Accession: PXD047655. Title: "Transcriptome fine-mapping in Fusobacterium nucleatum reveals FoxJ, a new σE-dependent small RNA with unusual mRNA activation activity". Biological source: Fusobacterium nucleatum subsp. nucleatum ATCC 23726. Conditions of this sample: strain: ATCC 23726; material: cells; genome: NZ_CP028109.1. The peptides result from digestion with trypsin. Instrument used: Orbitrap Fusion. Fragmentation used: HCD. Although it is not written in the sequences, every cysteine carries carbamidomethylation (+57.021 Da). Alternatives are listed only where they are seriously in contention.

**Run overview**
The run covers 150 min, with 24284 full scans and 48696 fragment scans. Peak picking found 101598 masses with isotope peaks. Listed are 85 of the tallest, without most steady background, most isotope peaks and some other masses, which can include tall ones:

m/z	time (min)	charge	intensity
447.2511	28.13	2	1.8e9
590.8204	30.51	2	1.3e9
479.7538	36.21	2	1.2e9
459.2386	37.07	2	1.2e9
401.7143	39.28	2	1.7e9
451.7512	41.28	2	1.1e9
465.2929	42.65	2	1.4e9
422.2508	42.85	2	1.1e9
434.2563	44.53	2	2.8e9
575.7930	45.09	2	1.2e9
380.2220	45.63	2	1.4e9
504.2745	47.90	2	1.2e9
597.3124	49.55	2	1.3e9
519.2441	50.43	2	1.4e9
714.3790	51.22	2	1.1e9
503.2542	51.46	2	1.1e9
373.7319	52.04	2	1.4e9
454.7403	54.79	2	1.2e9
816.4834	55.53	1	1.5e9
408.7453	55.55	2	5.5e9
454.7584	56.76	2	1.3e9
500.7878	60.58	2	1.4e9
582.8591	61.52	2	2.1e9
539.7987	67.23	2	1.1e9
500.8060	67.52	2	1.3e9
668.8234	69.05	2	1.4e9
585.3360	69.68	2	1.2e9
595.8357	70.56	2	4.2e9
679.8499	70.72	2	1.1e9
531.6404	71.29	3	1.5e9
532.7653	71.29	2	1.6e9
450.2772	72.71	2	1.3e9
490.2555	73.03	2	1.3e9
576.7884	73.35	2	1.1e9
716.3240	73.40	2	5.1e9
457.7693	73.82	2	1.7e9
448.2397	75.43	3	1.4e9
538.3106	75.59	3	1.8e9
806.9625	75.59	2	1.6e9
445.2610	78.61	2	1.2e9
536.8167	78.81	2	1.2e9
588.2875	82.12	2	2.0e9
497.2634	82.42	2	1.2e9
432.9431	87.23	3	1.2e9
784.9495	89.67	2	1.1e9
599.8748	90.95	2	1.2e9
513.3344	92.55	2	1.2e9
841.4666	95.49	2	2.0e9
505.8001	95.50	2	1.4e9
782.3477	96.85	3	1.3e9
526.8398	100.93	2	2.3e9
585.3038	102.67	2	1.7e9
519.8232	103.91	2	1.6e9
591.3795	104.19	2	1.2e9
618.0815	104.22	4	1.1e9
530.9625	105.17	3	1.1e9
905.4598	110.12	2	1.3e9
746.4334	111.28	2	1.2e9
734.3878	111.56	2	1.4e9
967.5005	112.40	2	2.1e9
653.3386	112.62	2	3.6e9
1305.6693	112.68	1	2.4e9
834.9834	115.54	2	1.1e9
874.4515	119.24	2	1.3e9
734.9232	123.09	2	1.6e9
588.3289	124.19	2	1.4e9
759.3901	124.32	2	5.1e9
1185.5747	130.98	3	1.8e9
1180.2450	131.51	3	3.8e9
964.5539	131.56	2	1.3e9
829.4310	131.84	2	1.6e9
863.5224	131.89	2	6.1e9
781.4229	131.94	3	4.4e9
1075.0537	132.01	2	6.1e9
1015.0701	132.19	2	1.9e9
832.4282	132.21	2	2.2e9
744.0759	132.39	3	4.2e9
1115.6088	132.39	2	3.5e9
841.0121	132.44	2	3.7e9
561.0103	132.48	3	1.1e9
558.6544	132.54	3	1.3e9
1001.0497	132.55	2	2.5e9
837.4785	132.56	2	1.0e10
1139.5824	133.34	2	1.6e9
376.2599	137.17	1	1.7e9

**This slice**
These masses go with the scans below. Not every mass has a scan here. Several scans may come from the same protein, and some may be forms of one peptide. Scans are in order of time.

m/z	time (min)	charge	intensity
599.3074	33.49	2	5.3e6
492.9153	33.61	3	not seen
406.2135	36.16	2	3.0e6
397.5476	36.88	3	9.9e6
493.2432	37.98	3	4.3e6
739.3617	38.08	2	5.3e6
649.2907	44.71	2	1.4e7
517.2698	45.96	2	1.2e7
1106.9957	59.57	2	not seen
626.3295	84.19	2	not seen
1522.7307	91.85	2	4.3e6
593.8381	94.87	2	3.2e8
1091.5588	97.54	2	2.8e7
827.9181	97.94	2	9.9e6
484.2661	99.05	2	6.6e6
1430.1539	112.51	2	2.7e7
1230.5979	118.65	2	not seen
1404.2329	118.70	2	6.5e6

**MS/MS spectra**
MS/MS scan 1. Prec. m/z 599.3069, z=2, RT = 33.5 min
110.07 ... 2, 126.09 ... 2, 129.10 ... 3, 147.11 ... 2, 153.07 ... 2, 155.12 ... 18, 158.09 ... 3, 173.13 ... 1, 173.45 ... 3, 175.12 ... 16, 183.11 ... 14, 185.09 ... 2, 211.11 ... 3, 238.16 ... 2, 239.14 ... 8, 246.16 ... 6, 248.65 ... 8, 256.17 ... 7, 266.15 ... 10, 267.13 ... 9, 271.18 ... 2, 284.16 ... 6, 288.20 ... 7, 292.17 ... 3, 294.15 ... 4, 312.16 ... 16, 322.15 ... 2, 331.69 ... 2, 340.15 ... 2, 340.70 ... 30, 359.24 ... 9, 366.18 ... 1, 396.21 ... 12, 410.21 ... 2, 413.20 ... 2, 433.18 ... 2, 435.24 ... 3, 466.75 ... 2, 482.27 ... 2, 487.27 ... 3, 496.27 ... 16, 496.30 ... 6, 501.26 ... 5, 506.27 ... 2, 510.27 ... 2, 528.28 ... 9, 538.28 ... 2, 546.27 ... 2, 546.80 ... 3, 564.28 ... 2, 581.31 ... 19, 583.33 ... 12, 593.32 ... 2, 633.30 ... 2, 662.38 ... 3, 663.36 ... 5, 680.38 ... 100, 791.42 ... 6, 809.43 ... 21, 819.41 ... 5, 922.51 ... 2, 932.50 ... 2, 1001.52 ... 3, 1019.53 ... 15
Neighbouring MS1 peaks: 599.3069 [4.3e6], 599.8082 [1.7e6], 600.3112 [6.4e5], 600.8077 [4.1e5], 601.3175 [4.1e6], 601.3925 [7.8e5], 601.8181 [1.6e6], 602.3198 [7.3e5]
Plausible peptides: unassigned

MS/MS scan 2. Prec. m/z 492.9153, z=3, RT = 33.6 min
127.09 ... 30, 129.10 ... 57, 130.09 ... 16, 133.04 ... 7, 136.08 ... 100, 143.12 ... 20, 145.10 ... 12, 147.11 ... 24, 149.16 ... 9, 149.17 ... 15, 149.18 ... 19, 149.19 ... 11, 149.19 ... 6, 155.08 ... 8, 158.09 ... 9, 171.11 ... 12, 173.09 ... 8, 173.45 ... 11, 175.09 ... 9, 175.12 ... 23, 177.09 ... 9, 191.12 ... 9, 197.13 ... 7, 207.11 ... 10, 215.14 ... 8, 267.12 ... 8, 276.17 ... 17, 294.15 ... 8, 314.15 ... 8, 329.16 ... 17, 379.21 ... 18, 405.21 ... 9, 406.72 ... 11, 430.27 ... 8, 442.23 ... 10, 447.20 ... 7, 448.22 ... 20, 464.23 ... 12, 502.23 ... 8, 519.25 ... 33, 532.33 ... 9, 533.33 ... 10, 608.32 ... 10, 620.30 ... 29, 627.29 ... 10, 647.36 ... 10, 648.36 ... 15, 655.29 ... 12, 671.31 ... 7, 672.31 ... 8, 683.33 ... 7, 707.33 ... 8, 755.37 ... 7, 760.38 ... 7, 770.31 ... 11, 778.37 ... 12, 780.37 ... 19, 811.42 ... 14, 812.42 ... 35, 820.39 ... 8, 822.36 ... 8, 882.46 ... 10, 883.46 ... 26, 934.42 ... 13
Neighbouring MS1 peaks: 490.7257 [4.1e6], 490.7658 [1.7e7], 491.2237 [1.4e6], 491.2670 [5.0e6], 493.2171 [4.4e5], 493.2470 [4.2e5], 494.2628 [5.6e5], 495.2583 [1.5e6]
Plausible peptides:
1) ATELKNAETASGER: very high
Peak assignments: 175.12 y1 | 448.22 y4 | 519.25 y5 | 620.30 y6 | 820.39 y8 | 934.42 y9 | 173.09 b2 | 158.09 y1-NH3 | 502.23 y5-NH3 | 155.08 b2-H2O | 145.10 a2

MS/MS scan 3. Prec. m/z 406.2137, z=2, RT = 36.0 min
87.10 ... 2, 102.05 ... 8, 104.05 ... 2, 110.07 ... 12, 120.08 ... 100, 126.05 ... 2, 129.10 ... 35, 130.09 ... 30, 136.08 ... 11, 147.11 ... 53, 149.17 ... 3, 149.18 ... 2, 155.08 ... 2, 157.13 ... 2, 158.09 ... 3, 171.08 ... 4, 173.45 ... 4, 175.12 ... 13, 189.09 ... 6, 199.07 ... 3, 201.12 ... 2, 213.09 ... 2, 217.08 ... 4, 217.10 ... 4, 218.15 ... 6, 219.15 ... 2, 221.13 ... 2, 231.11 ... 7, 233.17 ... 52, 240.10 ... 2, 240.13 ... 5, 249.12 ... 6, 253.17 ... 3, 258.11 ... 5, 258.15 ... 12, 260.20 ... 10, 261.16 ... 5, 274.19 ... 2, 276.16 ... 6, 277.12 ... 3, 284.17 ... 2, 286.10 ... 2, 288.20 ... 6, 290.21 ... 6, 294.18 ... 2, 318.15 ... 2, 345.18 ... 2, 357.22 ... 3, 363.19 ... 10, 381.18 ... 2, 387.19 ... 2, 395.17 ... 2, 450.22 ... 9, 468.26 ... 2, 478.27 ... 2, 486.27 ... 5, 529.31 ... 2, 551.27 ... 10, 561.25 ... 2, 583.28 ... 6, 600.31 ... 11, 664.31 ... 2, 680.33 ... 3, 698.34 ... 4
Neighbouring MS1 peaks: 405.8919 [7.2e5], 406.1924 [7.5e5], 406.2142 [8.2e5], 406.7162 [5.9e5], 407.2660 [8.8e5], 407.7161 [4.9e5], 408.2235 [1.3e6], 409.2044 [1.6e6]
Plausible peptides:
1) LFTSSEK: very high
Peak assignments: 147.11 y1 | 276.16 y2 | 363.19 y3 | 450.22 y4 | 551.27 y5 | 698.34 y6 | 261.16 b2 | 129.10 y1-H2O | 130.09 y1-NH3 | 258.15 y2-H2O | 345.18 y3-H2O | 680.33 y6-H2O | 233.17 a2 | 171.08 int(TS-H2O) | 189.09 int(TS) | 199.07 int(SE-H2O) | 217.08 int(SE) | 221.13 int(FT-CO) | 231.11 int(FT-H2O) | 249.12 int(FT) | 102.05 Imm-E | 120.08 Imm-F

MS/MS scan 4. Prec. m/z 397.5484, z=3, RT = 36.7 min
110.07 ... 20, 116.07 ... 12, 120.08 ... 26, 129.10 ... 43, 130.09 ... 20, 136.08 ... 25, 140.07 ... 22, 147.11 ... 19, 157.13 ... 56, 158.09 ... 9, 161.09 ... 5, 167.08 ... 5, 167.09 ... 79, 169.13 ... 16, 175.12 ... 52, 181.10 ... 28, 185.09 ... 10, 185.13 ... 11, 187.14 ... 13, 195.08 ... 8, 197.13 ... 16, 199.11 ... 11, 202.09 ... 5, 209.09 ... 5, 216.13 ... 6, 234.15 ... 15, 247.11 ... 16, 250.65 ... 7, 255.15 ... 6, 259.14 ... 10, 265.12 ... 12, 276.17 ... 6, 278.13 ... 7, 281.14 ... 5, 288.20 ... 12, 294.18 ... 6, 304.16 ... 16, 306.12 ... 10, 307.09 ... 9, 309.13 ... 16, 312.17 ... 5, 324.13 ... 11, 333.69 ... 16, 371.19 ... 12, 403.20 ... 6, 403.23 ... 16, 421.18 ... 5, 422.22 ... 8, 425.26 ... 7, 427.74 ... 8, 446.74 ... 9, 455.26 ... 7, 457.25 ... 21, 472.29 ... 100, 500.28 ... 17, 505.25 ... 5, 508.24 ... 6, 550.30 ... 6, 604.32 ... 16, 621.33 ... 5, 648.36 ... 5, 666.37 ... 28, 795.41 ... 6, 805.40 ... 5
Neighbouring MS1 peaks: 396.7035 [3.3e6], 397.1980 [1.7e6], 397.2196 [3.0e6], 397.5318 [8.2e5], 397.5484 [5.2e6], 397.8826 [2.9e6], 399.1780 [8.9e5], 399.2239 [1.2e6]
Plausible peptides: no reliable match

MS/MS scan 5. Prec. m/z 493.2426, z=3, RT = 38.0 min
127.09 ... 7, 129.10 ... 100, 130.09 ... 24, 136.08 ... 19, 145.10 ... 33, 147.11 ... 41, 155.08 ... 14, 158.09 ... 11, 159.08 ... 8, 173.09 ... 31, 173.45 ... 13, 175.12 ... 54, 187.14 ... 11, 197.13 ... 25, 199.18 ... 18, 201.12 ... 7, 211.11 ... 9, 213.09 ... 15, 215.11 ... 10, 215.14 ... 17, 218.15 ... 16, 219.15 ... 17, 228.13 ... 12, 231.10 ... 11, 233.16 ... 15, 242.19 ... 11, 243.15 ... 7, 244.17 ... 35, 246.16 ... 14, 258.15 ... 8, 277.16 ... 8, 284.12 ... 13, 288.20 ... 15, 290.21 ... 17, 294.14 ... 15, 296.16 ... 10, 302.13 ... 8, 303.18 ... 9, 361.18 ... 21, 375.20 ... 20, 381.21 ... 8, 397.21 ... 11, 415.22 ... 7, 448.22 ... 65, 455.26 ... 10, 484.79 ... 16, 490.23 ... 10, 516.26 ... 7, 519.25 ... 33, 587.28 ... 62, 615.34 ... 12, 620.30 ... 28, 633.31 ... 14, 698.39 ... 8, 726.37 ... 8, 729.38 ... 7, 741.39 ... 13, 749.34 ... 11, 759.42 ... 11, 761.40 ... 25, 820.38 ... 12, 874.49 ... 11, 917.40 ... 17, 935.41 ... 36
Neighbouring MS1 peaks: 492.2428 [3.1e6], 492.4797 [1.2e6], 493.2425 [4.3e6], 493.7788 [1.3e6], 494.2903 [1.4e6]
Relative to scan 2, this peptide measures about 0.98 Da heavier. Shared peaks include that scan's b2, y1, y4, y5, y6 and y8. Moved by the same mass: scan 2's y9 to 935.41.
Plausible peptides:
1) ATELKN(+0.98)AETASGER: high
Peak assignments: 175.12 y1 | 361.18 y3 | 448.22 y4 | 519.25 y5 | 620.30 y6 | 749.34 y7 | 820.38 y8 | 935.41 y9 | 173.09 b2 | 302.13 b3 | 415.22 b4 | 729.38 b7 | 158.09 y1-NH3 | 917.40 y9-H2O | 155.08 b2-H2O | 284.12 b3-H2O | 397.21 b4-H2O | 145.10 a2

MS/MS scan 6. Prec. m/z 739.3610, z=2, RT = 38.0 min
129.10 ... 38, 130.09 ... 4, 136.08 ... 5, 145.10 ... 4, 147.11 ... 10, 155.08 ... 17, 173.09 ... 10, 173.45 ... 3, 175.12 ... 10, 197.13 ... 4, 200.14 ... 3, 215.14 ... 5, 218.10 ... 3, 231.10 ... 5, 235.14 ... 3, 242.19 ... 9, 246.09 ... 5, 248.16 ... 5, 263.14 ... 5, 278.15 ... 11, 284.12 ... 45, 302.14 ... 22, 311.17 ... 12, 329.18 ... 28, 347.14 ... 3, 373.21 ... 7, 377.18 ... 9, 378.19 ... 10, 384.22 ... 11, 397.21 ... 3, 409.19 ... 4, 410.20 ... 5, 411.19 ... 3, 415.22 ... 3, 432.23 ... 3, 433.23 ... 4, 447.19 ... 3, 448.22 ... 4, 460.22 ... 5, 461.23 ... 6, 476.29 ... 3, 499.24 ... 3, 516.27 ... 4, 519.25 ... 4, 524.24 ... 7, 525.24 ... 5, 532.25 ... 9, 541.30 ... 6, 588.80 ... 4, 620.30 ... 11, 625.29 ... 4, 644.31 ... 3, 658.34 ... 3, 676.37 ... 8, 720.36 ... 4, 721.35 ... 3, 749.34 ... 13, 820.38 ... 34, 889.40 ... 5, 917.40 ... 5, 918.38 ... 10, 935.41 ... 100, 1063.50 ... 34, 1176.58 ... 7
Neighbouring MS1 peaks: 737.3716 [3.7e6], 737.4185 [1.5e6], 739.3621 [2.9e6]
The same neutral mass as scan 5, at another charge and at about the same time. Shared peaks include scan 5's b4, y1, y4, y5, y6, y7, y8 and y9.
Plausible peptides:
1) ATELKN(+0.98)AETASGER: very high
Peak assignments: 175.12 y1 | 448.22 y4 | 519.25 y5 | 620.30 y6 | 749.34 y7 | 820.38 y8 | 935.41 y9 | 1063.50 y10 | 532.25 y10++ | 1176.58 y11 | 588.80 y11++ | 173.09 b2 | 302.14 b3 | 415.22 b4 | 658.34 b6 | 917.40 y9-H2O | 918.38 y9-NH3 | 644.31 y12-H2O++ | 155.08 b2-H2O | 284.12 b3-H2O | 397.21 b4-H2O | 145.10 a2 | 231.10 int(TE) | 242.19 int(LK)

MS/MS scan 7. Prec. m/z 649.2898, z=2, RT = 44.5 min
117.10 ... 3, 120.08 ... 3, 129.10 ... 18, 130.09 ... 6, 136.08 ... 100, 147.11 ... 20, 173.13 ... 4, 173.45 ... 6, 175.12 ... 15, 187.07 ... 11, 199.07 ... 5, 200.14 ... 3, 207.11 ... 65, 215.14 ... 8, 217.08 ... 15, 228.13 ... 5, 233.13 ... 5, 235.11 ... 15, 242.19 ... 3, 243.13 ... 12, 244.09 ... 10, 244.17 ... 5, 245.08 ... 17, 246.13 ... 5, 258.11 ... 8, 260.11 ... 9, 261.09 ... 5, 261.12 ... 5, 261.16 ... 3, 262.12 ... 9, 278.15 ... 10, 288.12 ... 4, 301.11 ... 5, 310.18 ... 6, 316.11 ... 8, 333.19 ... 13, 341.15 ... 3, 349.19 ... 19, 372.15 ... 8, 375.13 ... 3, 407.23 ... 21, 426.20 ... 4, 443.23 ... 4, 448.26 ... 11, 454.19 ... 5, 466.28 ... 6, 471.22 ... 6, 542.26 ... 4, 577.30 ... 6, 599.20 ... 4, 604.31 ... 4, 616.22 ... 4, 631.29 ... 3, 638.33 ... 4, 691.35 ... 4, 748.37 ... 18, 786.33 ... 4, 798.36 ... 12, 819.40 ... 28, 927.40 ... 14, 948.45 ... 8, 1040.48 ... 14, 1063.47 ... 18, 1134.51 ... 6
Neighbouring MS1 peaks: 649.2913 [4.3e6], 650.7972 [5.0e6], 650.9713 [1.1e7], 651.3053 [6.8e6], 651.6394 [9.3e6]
Plausible peptides:
1) YADEAGNEVAMK: very high
Peak assignments: 147.11 y1 | 278.15 y2 | 349.19 y3 | 448.26 y4 | 577.30 y5 | 691.35 y6 | 748.37 y7 | 819.40 y8 | 948.45 y9 | 1063.47 y10 | 1134.51 y11 | 235.11 b2 | 129.10 y1-H2O | 130.09 y1-NH3 | 261.12 y2-NH3 | 207.11 a2 | 187.07 int(AD) | 217.08 int(DE-CO) | 244.09 int(NE) | 245.08 int(DE) | 258.11 int(EAG) | 301.11 int(GNE) | 316.11 int(ADE) | 372.15 int(EAGN) | 136.08 Imm-Y

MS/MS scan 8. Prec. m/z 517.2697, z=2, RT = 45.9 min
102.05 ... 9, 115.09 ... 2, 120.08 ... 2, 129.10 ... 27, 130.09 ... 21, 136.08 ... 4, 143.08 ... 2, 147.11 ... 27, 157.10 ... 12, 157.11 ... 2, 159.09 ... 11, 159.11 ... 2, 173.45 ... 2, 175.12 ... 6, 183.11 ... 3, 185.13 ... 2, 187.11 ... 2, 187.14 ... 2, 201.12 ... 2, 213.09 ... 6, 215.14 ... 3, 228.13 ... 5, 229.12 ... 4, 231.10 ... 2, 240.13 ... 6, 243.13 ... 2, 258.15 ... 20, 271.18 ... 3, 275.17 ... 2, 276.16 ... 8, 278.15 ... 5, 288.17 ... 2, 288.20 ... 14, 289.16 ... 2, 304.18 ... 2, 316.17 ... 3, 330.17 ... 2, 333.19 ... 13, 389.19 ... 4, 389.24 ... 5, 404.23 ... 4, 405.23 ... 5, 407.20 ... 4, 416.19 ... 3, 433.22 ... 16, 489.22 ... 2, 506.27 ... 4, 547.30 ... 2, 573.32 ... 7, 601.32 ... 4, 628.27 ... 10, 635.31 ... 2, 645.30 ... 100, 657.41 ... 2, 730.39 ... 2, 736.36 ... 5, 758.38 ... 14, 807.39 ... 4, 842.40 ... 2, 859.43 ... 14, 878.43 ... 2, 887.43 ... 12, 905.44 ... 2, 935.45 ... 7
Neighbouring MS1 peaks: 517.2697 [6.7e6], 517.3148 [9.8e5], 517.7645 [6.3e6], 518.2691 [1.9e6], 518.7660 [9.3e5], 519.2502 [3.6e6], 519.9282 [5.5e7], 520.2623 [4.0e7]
Plausible peptides:
1) RFEPDIEK: very high
Peak assignments: 147.11 y1 | 276.16 y2 | 389.24 y3 | 601.32 y5 | 304.18 b2 | 433.22 b3 | 645.30 b5 | 758.38 b6 | 887.43 b7 | 129.10 y1-H2O | 130.09 y1-NH3 | 258.15 y2-H2O | 416.19 b3-NH3 | 628.27 b5-NH3 | 405.23 a3 | 730.39 a6 | 859.43 a7 | 201.12 int(DI-CO) | 213.09 int(PD) | 215.14 int(IE-CO) | 229.12 int(DI) | 243.13 int(IE) | 102.05 Imm-E | 120.08 Imm-F
Likely co-fragmented peptide: VGAATEVEMK, 2+, precursor 517.76. Ions: 157.10 b2 | 228.13 b3 | 278.15 y2 | 407.20 y3 | 506.27 y4 | 635.31 y5 | 736.36 y6 | 807.39 y7 | 878.43 y8 | 935.45 y9

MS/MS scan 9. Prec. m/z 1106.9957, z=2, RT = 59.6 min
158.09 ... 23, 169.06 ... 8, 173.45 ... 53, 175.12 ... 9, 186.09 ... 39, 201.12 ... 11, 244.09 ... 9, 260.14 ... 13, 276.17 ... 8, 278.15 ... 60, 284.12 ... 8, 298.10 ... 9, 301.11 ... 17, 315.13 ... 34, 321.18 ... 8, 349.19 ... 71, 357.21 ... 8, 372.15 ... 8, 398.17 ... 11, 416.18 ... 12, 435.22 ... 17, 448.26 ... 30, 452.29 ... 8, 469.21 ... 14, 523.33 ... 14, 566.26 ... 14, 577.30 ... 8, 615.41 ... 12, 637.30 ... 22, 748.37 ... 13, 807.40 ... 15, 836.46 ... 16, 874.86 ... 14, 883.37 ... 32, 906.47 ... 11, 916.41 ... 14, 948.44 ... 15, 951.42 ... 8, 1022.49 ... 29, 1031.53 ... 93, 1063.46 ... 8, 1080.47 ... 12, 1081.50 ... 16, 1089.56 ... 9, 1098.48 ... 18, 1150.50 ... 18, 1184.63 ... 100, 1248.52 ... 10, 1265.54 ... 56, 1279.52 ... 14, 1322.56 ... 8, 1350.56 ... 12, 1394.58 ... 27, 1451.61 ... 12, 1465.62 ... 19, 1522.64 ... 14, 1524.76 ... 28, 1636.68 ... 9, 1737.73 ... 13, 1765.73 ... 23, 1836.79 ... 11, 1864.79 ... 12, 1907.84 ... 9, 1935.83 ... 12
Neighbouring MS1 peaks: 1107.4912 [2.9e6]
Relative to scan 7, the neutral mass is about 915.41 Da heavier. Shared peaks include that scan's y2, y3, y4, y5, y7 and y9. Shifted by that mass: scan 7's b2 to 1150.50 (b11 here).
Plausible peptides:
1) NAETASGERYADEAGNEVAMK: very high
Peak assignments: 278.15 y2 | 349.19 y3 | 448.26 y4 | 577.30 y5 | 748.37 y7 | 948.44 y9 | 186.09 b2 | 315.13 b3 | 416.18 b4 | 916.41 b9 | 1150.50 b11 | 1265.54 b12 | 1394.58 b13 | 1465.62 b14 | 1522.64 b15 | 1636.68 b16 | 1765.73 b17 | 883.37 b17++ | 1864.79 b18 | 1935.83 b19 | 260.14 y2-H2O | 169.06 b2-NH3 | 298.10 b3-NH3 | 398.17 b4-H2O | 469.21 b5-H2O | 1248.52 b12-NH3 | 874.86 b17-NH3++ | 158.09 a2 | 1737.73 a17 | 1836.79 a18 | 1907.84 a19 | 1098.48 p-NH3++ | 244.09 int(NE) | 301.11 int(GNE) | 372.15 int(EAGN)

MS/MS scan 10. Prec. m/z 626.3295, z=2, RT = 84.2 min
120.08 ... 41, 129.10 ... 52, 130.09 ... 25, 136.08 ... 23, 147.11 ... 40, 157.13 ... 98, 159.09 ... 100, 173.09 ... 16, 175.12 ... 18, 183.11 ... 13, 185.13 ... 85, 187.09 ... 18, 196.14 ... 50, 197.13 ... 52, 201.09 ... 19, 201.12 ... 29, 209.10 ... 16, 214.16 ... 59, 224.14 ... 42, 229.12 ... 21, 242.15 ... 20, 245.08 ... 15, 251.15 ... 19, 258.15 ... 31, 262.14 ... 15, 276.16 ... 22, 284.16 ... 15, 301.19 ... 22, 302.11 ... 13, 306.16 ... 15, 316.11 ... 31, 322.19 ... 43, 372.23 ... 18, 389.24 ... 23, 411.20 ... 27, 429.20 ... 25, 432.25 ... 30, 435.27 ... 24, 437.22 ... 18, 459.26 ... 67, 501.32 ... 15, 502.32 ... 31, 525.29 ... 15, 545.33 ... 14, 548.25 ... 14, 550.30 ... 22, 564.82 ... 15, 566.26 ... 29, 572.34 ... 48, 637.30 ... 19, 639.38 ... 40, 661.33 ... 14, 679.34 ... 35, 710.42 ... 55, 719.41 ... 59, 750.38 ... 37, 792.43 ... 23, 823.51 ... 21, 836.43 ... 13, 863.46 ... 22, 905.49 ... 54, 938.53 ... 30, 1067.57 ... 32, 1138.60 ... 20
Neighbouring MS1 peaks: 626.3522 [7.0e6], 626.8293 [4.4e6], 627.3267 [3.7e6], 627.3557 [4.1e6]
Plausible peptides:
1) IDSDYLIGIDK: high
Peak assignments: 147.11 y1 | 262.14 y2 | 432.25 y4 | 545.33 y5 | 229.12 b2 | 129.10 y1-H2O | 130.09 y1-NH3 | 201.12 a2 | 136.08 Imm-Y
Likely co-fragmented peptide: LAEDIAHLIEK, 2+, precursor 626.35. Ions: 185.13 b2 | 276.16 y2 | 389.24 y3 | 429.20 b4 | 502.32 y4 | 639.38 y5 | 710.42 y6 | 750.38 b7 | 823.51 y7 | 863.46 b8 | 938.53 y8 | 1067.57 y9

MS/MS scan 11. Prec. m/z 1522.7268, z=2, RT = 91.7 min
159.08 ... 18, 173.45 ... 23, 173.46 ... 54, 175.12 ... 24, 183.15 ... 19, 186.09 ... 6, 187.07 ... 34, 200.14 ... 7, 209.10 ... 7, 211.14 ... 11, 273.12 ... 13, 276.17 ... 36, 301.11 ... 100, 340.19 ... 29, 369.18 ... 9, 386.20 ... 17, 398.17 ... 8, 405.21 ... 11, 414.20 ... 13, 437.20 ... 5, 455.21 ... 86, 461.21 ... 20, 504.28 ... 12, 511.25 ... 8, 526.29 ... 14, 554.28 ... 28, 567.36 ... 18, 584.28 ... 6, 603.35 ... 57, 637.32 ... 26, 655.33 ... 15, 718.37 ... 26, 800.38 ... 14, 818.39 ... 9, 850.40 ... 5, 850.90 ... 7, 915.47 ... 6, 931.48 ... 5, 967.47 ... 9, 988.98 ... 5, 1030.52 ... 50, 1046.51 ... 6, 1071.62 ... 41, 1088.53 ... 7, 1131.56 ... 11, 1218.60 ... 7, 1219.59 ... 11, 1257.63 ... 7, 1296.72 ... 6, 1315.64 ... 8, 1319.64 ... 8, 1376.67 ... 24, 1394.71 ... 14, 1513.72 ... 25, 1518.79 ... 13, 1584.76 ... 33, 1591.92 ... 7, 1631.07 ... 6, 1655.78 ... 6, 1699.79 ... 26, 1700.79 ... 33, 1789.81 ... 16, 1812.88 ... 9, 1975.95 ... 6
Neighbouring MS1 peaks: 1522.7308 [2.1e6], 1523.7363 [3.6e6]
Plausible peptides: unidentified

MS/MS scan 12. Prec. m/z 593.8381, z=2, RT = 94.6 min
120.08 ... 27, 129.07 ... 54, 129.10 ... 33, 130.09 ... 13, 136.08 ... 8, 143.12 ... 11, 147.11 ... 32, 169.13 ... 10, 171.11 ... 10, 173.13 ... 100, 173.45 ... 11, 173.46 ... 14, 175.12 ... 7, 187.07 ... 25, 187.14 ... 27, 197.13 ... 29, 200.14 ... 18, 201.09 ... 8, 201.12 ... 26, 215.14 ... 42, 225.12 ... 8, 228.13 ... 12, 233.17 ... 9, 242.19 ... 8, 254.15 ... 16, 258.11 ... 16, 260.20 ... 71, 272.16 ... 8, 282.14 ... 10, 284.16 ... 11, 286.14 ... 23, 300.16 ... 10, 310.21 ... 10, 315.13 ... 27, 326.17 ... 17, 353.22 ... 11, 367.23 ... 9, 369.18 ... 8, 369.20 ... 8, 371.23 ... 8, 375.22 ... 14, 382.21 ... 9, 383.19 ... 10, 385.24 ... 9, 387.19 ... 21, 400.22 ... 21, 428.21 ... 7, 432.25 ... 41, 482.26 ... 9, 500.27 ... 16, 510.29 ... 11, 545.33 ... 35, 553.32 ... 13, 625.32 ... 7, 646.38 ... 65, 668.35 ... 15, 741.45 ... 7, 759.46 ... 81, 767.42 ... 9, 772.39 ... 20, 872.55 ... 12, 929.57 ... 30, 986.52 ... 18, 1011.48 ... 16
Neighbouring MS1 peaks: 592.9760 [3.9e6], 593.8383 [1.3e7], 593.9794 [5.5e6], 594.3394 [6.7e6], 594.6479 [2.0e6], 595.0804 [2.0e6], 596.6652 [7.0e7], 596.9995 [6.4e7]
Plausible peptides:
1) GAEGILTLGDLK: very high
Peak assignments: 147.11 y1 | 260.20 y2 | 375.22 y3 | 432.25 y4 | 545.33 y5 | 646.38 y6 | 759.46 y7 | 872.55 y8 | 929.57 y9 | 129.07 b2 | 258.11 b3 | 315.13 b4 | 428.21 b5 | 129.10 y1-H2O | 130.09 y1-NH3 | 242.19 y2-H2O | 741.45 y7-H2O | 371.23 y7-H2O++ | 400.22 a5 | 254.15 int(TLG-H2O) | 272.16 int(TLG) | 286.14 int(LGD) | 385.24 int(GILT) | 387.19 int(TLGD)
Likely co-fragmented peptide: EIGVIASVDEVDAIGHR, 3+, precursor 593.98. Ions: 175.12 y1 | 300.16 b3 | 369.20 y3 | 553.32 y5 | 668.35 y6 | 767.42 y7 | 1011.48 y9

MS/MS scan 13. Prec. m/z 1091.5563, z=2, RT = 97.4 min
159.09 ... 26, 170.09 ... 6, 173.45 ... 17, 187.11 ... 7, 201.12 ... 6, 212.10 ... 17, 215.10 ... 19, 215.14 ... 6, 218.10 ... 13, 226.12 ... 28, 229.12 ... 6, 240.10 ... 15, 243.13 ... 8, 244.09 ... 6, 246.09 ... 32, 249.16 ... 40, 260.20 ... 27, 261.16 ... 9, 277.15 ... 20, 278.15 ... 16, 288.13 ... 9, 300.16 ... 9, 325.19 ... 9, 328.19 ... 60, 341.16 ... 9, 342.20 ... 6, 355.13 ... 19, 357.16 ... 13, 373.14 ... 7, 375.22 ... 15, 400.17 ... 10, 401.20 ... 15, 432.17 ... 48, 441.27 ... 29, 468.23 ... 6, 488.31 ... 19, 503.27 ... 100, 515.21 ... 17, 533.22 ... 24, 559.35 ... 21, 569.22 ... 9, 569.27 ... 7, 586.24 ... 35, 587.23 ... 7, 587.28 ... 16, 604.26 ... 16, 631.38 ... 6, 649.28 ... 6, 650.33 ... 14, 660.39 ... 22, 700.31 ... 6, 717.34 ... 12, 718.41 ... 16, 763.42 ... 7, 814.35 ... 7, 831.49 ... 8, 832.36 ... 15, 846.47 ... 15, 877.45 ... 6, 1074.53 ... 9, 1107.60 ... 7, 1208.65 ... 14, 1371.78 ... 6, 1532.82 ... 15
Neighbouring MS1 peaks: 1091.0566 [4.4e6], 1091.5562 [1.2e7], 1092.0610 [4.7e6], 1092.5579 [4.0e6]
Plausible peptides: no peptide assigned
Seems to contain ions of: YIEQDPNITFEISKLENK, 2+, precursor 1091.06. Ions: 261.16 y2 | 277.15 b2 | 631.38 y5 | 649.28 b5 | 718.41 y6 | 831.49 y7 | 1107.60 y9 | 1208.65 y10 | 1532.82 y13

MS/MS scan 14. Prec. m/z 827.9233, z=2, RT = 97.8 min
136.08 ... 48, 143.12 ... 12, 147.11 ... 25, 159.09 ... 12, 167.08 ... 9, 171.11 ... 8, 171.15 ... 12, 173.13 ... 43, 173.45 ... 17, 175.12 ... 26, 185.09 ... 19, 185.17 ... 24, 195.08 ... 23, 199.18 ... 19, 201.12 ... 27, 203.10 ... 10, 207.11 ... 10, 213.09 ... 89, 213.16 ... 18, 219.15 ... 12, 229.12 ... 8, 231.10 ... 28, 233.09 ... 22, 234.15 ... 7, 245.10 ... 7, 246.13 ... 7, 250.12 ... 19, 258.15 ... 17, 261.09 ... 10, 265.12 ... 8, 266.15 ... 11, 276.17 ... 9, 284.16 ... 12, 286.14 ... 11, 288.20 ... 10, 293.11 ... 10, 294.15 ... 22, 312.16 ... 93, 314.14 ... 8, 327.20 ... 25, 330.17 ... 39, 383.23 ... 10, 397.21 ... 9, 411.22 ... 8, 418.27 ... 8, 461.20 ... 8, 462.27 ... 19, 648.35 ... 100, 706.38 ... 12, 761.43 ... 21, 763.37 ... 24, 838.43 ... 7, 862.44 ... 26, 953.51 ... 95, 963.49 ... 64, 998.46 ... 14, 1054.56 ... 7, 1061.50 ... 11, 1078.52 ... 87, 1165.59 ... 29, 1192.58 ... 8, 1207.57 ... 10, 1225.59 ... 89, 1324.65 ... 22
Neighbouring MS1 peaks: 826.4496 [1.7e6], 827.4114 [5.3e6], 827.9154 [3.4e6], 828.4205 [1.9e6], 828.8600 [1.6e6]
Plausible peptides:
1) LVNYPDPYYIELR: moderate
Peak assignments: 175.12 y1 | 288.20 y2 | 953.51 y7 | 1165.59 y9 | 213.16 b2 | 327.20 b3 | 185.17 a2 | 136.08 Imm-Y
Likely co-fragmented peptide: ETVVFDTVDWSVTR, 2+, precursor 827.41. Ions: 231.10 b2 | 276.17 y2 | 330.17 b3 | 462.27 y4 | 648.35 y5 | 763.37 y6 | 862.44 y7 | 963.49 y8 | 1078.52 y9 | 1225.59 y10 | 1324.65 y11

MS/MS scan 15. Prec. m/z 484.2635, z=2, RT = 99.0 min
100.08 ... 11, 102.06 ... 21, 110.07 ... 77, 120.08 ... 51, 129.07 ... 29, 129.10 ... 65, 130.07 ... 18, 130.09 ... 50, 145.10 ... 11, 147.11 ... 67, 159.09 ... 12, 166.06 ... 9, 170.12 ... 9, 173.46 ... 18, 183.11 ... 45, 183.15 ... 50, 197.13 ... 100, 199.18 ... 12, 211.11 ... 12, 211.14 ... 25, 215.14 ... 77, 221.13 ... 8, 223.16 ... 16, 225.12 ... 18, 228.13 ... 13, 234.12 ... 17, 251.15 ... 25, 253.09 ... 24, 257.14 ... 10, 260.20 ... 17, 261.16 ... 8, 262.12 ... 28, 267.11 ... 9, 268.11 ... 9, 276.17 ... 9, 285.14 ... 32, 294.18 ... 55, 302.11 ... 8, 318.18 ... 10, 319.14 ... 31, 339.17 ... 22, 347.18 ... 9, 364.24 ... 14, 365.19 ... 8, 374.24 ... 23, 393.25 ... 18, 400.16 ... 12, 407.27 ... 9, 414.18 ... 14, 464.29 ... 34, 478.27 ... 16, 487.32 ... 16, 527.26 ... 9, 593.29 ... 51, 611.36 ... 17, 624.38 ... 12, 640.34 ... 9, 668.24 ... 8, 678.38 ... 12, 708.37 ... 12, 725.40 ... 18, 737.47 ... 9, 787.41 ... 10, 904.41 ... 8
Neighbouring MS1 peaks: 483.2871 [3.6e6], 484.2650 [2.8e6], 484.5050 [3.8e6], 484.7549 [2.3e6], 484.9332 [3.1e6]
Plausible peptides:
1) EINFGLFK: high
Peak assignments: 147.11 y1 | 294.18 y2 | 407.27 y3 | 464.29 y4 | 611.36 y5 | 725.40 y6 | 129.10 y1-H2O | 130.09 y1-NH3 | 276.17 y2-H2O | 708.37 y6-NH3 | 225.12 b2-H2O | 339.17 b3-H2O | 102.06 a1 | 215.14 a2 | 318.18 int(FGL) | 319.14 int(NFG) | 120.08 Imm-F
Likely co-fragmented peptide: ATFHDWNDPLLHINLK, 4+, precursor 484.25. Ions: 260.20 y2 | 374.24 y3 | 487.32 y4 | 624.38 y5 | 737.47 y6

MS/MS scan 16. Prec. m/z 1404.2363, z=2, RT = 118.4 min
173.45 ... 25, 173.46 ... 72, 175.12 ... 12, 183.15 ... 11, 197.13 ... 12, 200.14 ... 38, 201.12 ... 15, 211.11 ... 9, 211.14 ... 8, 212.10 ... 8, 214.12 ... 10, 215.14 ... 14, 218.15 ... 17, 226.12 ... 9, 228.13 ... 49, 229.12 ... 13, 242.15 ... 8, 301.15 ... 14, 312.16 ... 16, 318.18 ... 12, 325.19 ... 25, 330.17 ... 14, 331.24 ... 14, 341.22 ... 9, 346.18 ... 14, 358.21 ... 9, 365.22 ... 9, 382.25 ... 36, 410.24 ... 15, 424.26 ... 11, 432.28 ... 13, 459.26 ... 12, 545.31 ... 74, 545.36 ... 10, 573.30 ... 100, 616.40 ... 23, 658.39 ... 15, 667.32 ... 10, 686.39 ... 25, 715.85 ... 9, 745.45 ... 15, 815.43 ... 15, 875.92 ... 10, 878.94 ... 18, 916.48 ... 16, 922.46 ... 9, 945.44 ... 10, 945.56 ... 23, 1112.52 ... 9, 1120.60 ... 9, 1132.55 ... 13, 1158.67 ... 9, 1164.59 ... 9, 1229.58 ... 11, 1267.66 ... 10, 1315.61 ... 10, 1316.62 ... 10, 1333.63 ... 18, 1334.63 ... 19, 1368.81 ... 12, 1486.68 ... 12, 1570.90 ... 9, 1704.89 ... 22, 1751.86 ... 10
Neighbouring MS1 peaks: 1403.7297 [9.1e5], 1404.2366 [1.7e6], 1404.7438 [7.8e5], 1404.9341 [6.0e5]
Plausible peptides: no confident match

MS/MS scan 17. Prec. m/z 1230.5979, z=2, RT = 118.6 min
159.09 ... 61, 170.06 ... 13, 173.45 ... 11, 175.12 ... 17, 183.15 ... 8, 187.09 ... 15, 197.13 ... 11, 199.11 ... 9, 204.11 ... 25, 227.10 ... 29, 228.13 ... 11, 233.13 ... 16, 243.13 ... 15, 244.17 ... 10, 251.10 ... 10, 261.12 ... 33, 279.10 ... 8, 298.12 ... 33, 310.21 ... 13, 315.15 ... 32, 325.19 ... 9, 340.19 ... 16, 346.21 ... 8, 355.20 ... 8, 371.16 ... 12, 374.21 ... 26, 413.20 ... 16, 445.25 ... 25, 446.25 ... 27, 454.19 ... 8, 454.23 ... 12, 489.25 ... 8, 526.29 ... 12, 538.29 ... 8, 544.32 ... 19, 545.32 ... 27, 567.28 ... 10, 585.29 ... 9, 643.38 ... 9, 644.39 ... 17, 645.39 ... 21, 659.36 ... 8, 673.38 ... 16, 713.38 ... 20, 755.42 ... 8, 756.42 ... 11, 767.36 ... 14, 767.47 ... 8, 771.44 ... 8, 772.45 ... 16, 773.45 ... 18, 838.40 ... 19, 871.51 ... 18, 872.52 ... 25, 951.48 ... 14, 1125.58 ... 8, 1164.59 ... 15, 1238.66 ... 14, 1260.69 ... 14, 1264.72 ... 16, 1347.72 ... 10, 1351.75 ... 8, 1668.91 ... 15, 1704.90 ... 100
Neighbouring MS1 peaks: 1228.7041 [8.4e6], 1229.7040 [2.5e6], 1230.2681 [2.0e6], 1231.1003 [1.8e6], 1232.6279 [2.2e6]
Plausible peptides: no reliable match

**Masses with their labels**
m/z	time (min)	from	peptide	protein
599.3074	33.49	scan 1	unlabelled	-
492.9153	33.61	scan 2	ATELKNAETASGER	C-type lysozyme inhibitor domain-containing protein (D5RFR6)
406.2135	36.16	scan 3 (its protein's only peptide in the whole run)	LFTSSEK	csx8 (rests on one peptide)
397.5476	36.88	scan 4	unlabelled	-
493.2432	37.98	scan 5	ATELKN(+0.98)AETASGER	C-type lysozyme inhibitor domain-containing protein (D5RFR6)
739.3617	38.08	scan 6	ATELKN(+0.98)AETASGER	C-type lysozyme inhibitor domain-containing protein (D5RFR6)
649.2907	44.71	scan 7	YADEAGNEVAMK	C-type lysozyme inhibitor domain-containing protein (D5RFR6)
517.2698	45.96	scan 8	RFEPDIEK	dctD
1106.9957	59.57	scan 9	NAETASGERYADEAGNEVAMK	C-type lysozyme inhibitor domain-containing protein (D5RFR6)
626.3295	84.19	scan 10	IDSDYLIGIDK	Aldose 1-epimerase (D5RFI5)
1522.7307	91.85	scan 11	unlabelled	-
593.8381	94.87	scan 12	GAEGILTLGDLK	C-type lysozyme inhibitor domain-containing protein (D5RFR6)
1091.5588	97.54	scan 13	unlabelled	-
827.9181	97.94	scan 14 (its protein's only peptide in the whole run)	LVNYPDPYYIELR (uncertain)	Aminotransferase, class I/II (D5RA15), if the peptide is right (rests on one peptide)
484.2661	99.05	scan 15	EINFGLFK	DUF445 domain-containing protein (D5RD66)
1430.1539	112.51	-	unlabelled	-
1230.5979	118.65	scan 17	unlabelled	-
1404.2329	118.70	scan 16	unlabelled	-

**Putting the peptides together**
- Scans 2, 5, 6, 7, 9 and 12: 4 peptides of C-type lysozyme inhibitor domain-containing protein (HMPREF0397_2051, D5RFR6). These scans cover residues 85-122 of its 131 residues.